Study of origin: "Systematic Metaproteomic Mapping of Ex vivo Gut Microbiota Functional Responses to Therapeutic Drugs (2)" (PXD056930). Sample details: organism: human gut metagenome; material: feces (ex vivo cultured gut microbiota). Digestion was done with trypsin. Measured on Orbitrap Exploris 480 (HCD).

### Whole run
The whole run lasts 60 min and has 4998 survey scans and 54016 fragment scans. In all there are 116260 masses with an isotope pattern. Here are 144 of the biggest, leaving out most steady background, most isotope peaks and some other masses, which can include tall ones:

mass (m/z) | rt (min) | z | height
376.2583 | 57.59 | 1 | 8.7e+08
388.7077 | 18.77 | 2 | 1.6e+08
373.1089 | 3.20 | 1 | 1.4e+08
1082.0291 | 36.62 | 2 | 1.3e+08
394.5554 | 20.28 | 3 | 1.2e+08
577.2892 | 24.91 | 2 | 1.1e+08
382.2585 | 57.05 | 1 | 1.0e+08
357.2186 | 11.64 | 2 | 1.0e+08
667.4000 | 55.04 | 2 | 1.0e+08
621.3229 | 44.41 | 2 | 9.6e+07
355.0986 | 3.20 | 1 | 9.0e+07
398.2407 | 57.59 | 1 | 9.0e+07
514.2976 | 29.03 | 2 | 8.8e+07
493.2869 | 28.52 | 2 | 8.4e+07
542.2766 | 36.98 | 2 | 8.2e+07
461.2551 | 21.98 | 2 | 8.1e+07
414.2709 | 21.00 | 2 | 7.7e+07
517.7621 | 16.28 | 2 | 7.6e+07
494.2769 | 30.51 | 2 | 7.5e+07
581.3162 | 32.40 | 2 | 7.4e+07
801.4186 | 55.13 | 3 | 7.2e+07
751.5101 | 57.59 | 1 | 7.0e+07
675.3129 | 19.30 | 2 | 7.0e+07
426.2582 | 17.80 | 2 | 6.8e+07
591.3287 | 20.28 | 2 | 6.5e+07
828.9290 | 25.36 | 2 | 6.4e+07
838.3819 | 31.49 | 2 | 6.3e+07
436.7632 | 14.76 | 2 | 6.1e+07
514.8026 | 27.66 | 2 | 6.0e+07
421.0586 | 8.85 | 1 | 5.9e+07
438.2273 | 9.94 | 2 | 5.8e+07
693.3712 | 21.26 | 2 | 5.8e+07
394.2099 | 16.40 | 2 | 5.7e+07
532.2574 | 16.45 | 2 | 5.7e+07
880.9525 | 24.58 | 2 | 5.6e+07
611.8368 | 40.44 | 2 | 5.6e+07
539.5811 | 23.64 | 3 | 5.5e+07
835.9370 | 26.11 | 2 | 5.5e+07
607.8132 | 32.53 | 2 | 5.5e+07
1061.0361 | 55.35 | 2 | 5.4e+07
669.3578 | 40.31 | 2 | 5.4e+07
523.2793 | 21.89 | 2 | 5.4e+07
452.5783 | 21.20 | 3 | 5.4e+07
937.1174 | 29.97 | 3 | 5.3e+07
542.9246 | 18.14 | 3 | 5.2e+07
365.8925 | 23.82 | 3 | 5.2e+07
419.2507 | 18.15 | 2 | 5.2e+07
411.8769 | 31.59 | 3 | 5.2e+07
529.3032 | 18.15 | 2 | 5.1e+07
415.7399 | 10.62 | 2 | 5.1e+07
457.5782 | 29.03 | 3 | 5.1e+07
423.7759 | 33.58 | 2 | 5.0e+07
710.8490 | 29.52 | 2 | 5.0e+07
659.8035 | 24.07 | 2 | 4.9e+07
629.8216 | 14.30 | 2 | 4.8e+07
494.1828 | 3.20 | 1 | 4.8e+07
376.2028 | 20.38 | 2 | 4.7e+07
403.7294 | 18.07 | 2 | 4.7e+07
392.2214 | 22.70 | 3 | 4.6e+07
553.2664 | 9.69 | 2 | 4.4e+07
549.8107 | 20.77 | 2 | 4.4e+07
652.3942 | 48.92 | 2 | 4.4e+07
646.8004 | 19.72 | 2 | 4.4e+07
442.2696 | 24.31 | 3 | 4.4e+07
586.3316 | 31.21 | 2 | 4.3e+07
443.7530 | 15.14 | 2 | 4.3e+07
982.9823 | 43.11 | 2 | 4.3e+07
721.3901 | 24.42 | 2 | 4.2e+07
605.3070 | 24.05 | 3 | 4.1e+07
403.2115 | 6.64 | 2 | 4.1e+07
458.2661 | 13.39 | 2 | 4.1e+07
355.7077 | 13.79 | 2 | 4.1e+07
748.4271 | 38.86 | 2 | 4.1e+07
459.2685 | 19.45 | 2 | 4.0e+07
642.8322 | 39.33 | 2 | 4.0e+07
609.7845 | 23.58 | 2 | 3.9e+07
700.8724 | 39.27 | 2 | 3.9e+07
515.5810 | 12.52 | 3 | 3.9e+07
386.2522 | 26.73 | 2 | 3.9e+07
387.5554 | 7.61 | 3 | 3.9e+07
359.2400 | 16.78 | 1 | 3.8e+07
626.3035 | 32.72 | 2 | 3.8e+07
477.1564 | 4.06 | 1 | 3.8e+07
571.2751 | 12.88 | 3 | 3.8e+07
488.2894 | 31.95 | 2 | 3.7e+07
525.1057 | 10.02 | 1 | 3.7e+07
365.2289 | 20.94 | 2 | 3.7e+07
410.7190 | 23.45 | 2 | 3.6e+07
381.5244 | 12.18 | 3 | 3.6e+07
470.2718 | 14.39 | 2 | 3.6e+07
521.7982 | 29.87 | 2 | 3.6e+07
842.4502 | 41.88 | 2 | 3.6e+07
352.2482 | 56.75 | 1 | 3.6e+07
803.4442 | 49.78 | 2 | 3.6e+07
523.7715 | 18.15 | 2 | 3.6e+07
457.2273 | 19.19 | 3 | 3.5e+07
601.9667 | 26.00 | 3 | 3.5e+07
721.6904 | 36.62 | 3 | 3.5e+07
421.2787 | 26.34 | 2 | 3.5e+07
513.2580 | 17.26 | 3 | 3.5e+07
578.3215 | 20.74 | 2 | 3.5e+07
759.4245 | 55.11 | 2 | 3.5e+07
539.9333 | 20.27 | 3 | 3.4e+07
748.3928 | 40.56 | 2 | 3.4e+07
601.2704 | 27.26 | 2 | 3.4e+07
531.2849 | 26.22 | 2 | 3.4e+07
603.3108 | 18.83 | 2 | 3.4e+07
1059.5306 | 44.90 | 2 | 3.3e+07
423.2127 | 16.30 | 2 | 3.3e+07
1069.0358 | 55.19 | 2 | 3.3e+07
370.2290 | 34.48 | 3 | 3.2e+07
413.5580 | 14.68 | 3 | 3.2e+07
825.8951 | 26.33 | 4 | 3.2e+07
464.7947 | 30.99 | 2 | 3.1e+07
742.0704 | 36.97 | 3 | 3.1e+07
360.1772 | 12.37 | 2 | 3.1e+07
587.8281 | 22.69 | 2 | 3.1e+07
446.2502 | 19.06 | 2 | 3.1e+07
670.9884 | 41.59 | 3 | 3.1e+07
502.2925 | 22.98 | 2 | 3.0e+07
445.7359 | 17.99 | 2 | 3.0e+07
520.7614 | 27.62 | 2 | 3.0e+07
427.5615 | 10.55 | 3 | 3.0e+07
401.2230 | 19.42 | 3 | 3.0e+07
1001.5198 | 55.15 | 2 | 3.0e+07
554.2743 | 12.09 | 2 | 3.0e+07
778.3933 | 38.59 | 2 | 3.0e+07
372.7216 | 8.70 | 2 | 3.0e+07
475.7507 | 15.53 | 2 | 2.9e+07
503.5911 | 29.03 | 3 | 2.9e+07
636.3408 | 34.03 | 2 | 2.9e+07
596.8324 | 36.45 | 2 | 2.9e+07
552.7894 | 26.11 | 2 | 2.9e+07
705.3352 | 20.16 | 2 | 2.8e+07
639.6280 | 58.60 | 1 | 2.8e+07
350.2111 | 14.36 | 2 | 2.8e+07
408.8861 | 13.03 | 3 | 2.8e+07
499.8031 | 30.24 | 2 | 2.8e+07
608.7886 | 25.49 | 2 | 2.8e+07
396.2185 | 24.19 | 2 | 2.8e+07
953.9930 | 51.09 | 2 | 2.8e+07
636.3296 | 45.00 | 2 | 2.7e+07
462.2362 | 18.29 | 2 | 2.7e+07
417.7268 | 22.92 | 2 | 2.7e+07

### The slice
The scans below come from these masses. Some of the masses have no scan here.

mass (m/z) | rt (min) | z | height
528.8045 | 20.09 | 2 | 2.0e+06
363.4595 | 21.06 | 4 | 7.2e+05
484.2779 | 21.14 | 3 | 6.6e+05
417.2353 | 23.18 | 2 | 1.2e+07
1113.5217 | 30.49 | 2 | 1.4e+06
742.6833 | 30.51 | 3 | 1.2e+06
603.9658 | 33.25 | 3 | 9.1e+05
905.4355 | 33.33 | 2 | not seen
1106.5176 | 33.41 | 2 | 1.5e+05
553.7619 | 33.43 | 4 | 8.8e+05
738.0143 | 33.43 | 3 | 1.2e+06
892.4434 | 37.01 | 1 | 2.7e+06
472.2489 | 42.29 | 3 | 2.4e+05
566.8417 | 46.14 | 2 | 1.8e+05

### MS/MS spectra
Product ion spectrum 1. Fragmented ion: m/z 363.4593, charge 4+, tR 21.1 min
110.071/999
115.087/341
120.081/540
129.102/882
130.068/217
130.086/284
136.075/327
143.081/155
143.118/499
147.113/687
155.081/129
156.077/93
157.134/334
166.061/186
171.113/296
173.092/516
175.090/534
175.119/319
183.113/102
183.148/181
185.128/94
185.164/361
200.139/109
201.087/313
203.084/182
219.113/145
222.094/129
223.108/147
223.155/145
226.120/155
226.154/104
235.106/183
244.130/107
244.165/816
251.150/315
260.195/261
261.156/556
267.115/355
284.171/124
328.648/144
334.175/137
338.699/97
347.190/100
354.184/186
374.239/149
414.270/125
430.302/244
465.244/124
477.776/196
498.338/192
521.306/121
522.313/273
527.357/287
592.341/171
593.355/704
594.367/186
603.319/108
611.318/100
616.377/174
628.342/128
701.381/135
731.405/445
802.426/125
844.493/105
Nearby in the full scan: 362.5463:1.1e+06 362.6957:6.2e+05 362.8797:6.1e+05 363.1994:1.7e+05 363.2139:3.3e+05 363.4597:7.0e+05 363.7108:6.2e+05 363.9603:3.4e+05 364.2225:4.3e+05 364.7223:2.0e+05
Identified fragments:
- 110.07: imm. H
- 129.10: y1-H2O
- 147.11: y1
- 251.15: b2
- 130.09: y1-NH3
- 223.16: a2
- 284.17: y2
Possible sequences:
1) LHIVDHPLIEHK 0.45
2) IHGEENKRLINK 0.15
3) something else 0.40
More than one peptide fits the precursor and some of the fragments.

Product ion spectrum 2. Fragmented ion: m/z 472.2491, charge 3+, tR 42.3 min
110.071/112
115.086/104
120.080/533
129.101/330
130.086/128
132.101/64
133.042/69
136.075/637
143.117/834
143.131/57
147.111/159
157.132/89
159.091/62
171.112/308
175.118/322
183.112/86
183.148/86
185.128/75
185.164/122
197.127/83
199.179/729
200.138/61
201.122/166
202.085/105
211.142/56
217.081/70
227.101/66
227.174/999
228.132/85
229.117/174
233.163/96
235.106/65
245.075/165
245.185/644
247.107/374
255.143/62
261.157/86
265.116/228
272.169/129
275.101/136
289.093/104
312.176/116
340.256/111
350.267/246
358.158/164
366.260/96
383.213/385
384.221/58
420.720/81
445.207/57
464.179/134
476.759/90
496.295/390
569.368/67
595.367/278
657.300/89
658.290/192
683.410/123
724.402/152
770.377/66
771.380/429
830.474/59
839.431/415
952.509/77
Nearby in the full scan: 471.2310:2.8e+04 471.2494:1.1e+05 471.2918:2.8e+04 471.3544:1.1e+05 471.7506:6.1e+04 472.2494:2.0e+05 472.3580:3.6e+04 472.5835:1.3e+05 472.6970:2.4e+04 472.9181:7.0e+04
Identified fragments:
- 136.08: imm. Y
- 839.43: y7
- 496.30: y4
- 383.21: y3
- 175.12: y1
- 595.37: y5
- 265.12: a2
- 358.16: IDE internal
- 724.40: y6
- 275.10: b2-H2O
- 312.18: y2
- 110.07: imm. H
- 476.76: y8^2+
- 952.51: y8
- 445.21: b4-H2O
Possible sequences:
1) EYGLIDEVIAHR 0.99

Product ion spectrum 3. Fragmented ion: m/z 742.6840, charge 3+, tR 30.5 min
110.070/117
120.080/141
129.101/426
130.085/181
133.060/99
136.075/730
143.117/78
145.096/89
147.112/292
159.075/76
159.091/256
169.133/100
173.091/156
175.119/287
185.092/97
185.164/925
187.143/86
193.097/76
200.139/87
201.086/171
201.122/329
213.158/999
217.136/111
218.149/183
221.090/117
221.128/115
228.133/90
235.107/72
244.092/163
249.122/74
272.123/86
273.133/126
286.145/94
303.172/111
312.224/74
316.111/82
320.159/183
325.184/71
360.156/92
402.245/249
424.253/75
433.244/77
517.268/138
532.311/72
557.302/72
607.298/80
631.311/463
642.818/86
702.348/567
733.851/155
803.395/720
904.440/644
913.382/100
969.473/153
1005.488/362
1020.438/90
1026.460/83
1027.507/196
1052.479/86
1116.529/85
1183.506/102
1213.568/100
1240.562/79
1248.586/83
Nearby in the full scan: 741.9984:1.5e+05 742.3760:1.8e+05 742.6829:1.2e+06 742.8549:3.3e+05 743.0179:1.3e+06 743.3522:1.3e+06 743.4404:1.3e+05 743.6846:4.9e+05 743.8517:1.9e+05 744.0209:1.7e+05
Identified fragments:
- 213.16: b2
- 185.16: a2
- 136.08: imm. Y
- 803.40: y7
- 904.44: y8
- 702.35: y6
- 631.31: y5
- 1005.49: y9
- 175.12: y1
- 402.25: y3
- 320.16: VGY internal
- 201.09: AE internal
- 244.09: DQ internal
- 173.09: TA internal
- 517.27: y4
- 221.09: GY internal
- 303.17: y2
- 286.15: y2-NH3
- 228.13: VQ internal
- 145.10: TA-CO internal
- 200.14: VQ-CO internal
- 1116.53: y10-NH3
- 316.11: DAE internal
- 433.24: LVGY internal
- 193.10: GY-CO internal
- 312.22: b3
- 532.31: b5
Possible sequences:
1) VLVGYMDAEDQTTTANDVQR 0.99

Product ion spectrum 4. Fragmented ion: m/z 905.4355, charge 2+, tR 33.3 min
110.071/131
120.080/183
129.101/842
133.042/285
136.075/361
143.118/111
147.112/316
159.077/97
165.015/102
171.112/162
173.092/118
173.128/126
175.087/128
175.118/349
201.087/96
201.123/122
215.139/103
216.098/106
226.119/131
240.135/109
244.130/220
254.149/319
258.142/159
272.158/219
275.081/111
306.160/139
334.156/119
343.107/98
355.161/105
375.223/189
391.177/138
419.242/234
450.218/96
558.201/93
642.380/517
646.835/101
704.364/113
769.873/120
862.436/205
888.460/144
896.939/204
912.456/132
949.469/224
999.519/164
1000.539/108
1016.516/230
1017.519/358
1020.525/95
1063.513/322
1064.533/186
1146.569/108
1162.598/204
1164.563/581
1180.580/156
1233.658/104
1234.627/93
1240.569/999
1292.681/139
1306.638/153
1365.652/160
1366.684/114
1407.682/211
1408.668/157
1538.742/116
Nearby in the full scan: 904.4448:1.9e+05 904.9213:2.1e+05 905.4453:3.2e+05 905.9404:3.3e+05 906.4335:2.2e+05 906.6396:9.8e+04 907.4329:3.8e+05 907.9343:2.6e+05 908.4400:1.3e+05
Identified fragments:
- 1164.56: y11
- 175.12: y1
- 1063.51: y10
- 254.15: b3-H2O
- 419.24: y3
- 949.47: y9
- 272.16: b3
- 1407.68: y13
- 862.44: y8
- 896.94: parent-NH3^2+
- 258.14: GTV internal
- 1292.68: y12
- 306.16: y2
- 769.87: y14^2+
- 1538.74: y14
- 704.36: y6
- 240.14: GTV-H2O internal
- 1146.57: y11-H2O
- 646.84: y12^2+
- 159.08: b2
Possible sequences:
1) ASIMDKTNSGTVADLMR 0.90

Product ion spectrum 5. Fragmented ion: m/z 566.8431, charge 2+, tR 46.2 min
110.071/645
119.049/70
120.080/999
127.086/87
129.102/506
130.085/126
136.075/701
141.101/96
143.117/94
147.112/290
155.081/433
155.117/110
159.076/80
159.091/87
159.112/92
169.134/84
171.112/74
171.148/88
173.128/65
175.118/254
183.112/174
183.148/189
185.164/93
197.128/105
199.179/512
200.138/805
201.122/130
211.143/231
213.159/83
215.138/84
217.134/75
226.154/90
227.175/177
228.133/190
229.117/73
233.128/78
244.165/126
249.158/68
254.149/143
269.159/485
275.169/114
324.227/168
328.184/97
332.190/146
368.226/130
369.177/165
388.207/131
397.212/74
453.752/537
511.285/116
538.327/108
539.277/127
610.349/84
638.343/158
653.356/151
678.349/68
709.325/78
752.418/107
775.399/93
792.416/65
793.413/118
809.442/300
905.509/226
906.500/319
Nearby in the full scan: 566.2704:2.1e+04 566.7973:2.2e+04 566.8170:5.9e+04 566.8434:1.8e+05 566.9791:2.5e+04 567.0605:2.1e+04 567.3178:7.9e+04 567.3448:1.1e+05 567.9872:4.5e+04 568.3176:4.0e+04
Identified fragments:
- 110.07: imm. H
- 453.75: y9^2+
- 199.18: a2
- 269.16: y2
- 906.50: y9
- 809.44: y8
- 227.18: b2
- 324.23: b3
- 369.18: PGVD internal
- 653.36: y6
- 254.15: PGV internal
- 368.23: y3
- 539.28: PGVDGL internal
- 538.33: y5
- 752.42: y7
Possible sequences:
1) ILPGVDGLVHI 0.99

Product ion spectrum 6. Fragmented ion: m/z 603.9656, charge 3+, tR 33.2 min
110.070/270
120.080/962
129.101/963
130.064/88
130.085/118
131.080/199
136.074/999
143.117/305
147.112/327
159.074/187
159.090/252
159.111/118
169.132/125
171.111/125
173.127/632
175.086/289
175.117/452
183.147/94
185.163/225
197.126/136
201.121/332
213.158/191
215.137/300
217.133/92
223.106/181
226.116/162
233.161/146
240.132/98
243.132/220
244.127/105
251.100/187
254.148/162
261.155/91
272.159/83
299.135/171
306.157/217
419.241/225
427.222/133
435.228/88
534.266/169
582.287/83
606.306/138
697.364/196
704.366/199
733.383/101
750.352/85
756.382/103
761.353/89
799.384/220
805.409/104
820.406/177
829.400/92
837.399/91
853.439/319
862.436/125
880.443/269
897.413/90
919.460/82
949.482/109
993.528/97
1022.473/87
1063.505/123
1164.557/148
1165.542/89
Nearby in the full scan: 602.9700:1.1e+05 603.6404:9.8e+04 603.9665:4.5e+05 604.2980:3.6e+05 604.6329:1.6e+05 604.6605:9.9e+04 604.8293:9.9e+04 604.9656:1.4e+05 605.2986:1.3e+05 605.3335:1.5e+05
Same neutral mass as scan 4, in a different charge state and at about the same time. Recurring here: that scan's y1, y2, y3, y6, y8, y9, y10 and y11.
Identified fragments:
- 175.12: y1
- 419.24: y3
- 306.16: y2
- 131.08: a2
- 704.37: y6
- 159.07: b2
- 534.27: y4
- 254.15: b3-H2O
- 1164.56: y11
- 862.44: y8
- 1063.51: y10
- 949.48: y9
- 805.41: y7
- 761.35: y14-NH3^2+
- 272.16: b3
Possible sequences:
1) ASIMDKTNSGTVADLMR 0.99

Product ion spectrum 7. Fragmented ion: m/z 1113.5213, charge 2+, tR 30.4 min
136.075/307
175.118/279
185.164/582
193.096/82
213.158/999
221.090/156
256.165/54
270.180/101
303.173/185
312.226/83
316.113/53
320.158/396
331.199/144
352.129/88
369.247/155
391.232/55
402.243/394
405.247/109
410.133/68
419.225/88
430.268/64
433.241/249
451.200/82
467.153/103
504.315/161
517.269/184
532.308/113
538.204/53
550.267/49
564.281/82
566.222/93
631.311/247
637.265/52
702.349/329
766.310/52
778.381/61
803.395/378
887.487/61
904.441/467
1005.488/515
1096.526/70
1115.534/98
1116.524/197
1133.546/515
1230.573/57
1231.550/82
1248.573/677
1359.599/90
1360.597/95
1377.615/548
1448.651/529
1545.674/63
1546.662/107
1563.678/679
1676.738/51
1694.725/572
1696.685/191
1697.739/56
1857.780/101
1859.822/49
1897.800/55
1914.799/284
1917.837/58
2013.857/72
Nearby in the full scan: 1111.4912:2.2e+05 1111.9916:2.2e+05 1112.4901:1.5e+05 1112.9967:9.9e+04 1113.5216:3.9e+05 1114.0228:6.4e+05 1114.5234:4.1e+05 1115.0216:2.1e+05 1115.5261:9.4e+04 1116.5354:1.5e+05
The same neutral mass as scan 3, in a different charge state and at about the same time. The peaks in common include scan 3's y2, y3, y4, y5, y6, y7, y8 and y9.
Identified fragments:
- 213.16: b2
- 1563.68: y14
- 1248.57: y11
- 185.16: a2
- 1694.73: y15
- 1377.62: y12
- 1448.65: y13
- 1133.55: y10
- 1005.49: y9
- 904.44: y8
- 320.16: VGY internal
- 402.24: y3
- 803.40: y7
- 702.35: y6
- 136.08: imm. Y
- 1914.80: y17
- 175.12: y1
- 433.24: LVGY internal
- 631.31: y5
- 1116.52: y10-NH3
- 303.17: y2
- 517.27: y4
- 504.32: a5
- 221.09: GY internal
- 369.25: b4
- 532.31: b5
- 1546.66: y14-NH3
- 467.15: GYMD internal
- 1857.78: y16
- 270.18: LVG internal
- 1115.53: y10-H2O
- 1360.60: y12-NH3
- 1359.60: y12-H2O
- 352.13: GYM internal
- 312.23: b3
- 451.20: VGYM internal
- 193.10: GY-CO internal
- 1231.55: y11-NH3
- 2013.86: y18
- 410.13: YMD internal
- 1545.67: y14-H2O
- 778.38: b7
- 1230.57: y11-H2O
- 316.11: DAE internal
Possible sequences:
1) VLVGYMDAEDQTTTANDVQR 0.99

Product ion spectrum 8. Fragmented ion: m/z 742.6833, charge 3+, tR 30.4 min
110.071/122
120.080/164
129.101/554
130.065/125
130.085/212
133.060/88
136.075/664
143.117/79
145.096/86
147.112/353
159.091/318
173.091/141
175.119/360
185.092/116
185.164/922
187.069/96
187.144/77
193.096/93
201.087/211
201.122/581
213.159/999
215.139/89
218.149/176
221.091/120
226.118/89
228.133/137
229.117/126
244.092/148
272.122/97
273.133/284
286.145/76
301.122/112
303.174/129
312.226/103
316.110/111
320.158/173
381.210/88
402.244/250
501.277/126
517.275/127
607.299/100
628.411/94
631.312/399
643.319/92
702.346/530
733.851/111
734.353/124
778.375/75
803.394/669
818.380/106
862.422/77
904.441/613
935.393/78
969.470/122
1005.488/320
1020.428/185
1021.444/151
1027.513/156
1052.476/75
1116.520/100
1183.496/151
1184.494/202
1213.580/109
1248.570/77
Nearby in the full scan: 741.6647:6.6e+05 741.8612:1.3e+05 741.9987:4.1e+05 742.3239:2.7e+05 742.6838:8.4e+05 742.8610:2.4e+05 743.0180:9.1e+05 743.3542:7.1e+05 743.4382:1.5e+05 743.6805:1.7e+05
The same neutral mass as scan 7, in a different charge state and at about the same time. The peaks in common include that scan's y3, y4, y5, y6, y7, y8, y9 and y11.
Identified fragments:
- 213.16: b2
- 185.16: a2
- 803.39: y7
- 136.08: imm. Y
- 904.44: y8
- 702.35: y6
- 631.31: y5
- 175.12: y1
- 1005.49: y9
- 402.24: y3
- 201.09: AE internal
- 320.16: VGY internal
- 244.09: DQ internal
- 173.09: TA internal
- 228.13: VQ internal
- 303.17: y2
- 517.28: y4
- 221.09: GY internal
- 316.11: DAE internal
- 312.23: b3
- 1116.52: y10-NH3
- 187.07: DA internal
- 193.10: GY-CO internal
- 145.10: TA-CO internal
- 1248.57: y11
- 286.15: y2-NH3
- 778.38: b7
Possible sequences:
1) VLVGYMDAEDQTTTANDVQR 0.99

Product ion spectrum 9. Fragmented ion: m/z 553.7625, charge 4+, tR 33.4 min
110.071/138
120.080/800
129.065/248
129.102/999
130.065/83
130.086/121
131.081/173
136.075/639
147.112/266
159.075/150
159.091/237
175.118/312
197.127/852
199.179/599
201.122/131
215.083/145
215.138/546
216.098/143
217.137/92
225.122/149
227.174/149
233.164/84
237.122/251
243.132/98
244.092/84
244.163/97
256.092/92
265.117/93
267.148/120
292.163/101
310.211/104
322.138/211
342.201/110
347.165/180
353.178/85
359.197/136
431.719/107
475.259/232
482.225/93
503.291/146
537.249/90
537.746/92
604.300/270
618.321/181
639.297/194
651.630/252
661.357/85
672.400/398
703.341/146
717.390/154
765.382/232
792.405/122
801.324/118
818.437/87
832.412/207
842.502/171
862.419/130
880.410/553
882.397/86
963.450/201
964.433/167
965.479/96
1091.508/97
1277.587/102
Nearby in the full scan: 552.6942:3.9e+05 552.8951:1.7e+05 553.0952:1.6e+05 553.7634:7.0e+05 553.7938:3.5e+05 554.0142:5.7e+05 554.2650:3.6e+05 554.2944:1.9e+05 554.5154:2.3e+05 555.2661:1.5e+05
Identified fragments:
- 136.08: imm. Y
- 215.14: a2
- 175.12: y1
- 604.30: y5
- 159.09: y4^3+
- 475.26: y4
- 322.14: SAY internal
- 832.41: y7
- 963.45: y8
- 639.30: y10^2+
- 347.17: y3
- 717.39: y6
- 225.12: b2-H2O
- 703.34: y11^2+
- 359.20: y6^2+
- 1277.59: y10
- 243.13: b2
- 1091.51: y9
- 482.23: y8^2+
- 537.75: y9-NH3^2+
- 537.25: y9-H2O^2+
- 353.18: b3-H2O
Possible sequences:
1) EIQDSAYKWQMDIEKGDR 0.99

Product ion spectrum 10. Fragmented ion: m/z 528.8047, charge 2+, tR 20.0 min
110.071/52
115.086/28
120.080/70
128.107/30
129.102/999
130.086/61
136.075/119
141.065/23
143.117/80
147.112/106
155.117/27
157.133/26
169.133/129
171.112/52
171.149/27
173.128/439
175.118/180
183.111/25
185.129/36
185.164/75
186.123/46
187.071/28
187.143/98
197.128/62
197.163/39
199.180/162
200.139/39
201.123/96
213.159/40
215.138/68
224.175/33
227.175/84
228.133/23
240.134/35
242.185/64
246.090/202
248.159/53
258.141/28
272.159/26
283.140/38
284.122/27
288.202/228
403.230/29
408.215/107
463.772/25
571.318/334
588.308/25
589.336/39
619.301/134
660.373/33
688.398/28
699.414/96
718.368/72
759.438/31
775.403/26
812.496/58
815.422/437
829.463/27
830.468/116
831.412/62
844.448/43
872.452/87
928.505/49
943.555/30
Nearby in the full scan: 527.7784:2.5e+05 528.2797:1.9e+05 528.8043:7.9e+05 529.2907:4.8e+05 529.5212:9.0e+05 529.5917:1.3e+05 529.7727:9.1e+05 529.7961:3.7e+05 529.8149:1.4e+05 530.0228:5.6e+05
Identified fragments:
- 815.42: y7
- 288.20: y2
- 175.12: y1
- 619.30: y5
- 408.22: y7^2+
- 718.37: y6
- 242.19: b2
- 928.51: y8
- 224.18: b2-H2O
- 403.23: y3
Possible sequences:
1) KLPVTDDIR 0.99

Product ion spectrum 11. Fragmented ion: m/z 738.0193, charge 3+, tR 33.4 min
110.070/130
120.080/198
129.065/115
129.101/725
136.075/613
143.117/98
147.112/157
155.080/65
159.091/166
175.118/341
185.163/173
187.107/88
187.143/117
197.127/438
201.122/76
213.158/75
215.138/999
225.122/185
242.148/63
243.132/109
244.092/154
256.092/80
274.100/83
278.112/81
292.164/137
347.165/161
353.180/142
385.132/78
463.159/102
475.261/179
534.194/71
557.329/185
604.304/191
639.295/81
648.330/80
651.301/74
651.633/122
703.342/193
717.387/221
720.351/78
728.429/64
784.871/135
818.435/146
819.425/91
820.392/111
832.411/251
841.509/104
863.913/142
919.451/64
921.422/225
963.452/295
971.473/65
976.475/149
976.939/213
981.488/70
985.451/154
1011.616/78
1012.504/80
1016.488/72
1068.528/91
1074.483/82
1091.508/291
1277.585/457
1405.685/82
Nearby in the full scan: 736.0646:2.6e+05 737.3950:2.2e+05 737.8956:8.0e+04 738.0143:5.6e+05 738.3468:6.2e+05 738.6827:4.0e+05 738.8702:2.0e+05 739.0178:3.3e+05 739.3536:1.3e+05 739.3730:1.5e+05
Same neutral mass as scan 9, at another charge and at about the same time. The peaks in common include that scan's y5, y6, y7, y8, y9, y10, y10^2+ and y11^2+.
Identified fragments:
- 215.14: a2
- 136.08: imm. Y
- 1277.59: y10
- 175.12: y1
- 963.45: y8
- 1091.51: y9
- 832.41: y7
- 921.42: y15^2+
- 717.39: y6
- 976.94: y16-NH3^2+
- 703.34: y11^2+
- 604.30: y5
- 225.12: b2-H2O
- 475.26: y4
- 159.09: imm. W
- 347.17: y3
- 244.09: QD internal
- 985.45: y16^2+
- 863.91: y14^2+
- 353.18: b3-H2O
- 292.16: YK internal
- 784.87: y12^2+
- 820.39: y13^2+
- 243.13: b2
- 274.10: DSA internal
- 1405.69: y11
- 1074.48: y9-NH3
- 639.30: y10^2+
- 256.09: DSA-H2O internal
- 242.15: IQ internal
Possible sequences:
1) EIQDSAYKWQMDIEKGDR 0.99
Apparently also in the isolation window: TLHPDNVAAGPASYGLTDSLGR/3 at m/z 738.04, with y6 648.33, y8 818.44, b10 976.48, y9 981.49, y10 1068.53

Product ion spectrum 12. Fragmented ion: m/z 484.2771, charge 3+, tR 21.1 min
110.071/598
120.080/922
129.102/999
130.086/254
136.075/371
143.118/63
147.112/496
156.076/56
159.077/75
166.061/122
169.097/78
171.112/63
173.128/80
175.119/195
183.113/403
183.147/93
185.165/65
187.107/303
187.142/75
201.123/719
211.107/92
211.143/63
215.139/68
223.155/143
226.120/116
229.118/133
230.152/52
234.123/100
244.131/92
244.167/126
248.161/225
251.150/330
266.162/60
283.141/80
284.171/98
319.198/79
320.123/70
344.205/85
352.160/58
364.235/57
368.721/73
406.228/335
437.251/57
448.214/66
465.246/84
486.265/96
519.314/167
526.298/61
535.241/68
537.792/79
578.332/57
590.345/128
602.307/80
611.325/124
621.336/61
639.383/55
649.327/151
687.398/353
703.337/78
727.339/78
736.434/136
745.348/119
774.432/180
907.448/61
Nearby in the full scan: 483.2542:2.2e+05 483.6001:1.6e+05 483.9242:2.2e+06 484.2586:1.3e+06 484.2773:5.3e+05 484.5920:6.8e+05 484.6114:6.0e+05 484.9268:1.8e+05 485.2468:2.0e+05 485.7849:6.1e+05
Identified fragments:
- 129.10: y1-H2O
- 110.07: imm. H
- 147.11: y1
- 251.15: b2
- 130.09: y1-NH3
- 223.16: a2
- 736.43: y6
- 284.17: y2
- 465.25: HIVD internal
- 368.72: y6^2+
- 526.30: y4
- 266.16: y2-H2O
- 352.16: VDH internal
- 364.24: b3
- 437.25: y7^2+
- 578.33: b5
- 639.38: y5
Possible sequences:
1) LHIVDHPLIEHK 0.99
Apparently also in the isolation window: EVFGDKSPAISATK/3 at m/z 483.92, with b2 229.12, y2 248.16, y3 319.20, y4 406.23, y5 519.31, y8 774.43

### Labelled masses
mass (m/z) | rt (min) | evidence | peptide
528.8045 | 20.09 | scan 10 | KLPVTDDIR
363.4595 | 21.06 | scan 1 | LHIVDHPLIEHK (only a guess)
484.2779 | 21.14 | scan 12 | LHIVDHPLIEHK
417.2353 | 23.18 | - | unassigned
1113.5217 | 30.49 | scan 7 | VLVGYMDAEDQTTTANDVQR
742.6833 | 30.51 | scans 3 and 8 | VLVGYMDAEDQTTTANDVQR
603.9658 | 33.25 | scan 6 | ASIMDKTNSGTVADLMR
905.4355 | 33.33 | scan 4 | ASIMDKTNSGTVADLMR
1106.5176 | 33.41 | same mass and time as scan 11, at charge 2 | EIQDSAYKWQMDIEKGDR
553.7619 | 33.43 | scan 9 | EIQDSAYKWQMDIEKGDR
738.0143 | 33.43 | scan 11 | EIQDSAYKWQMDIEKGDR
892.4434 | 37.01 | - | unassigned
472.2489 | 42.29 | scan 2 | EYGLIDEVIAHR
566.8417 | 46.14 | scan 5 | ILPGVDGLVHI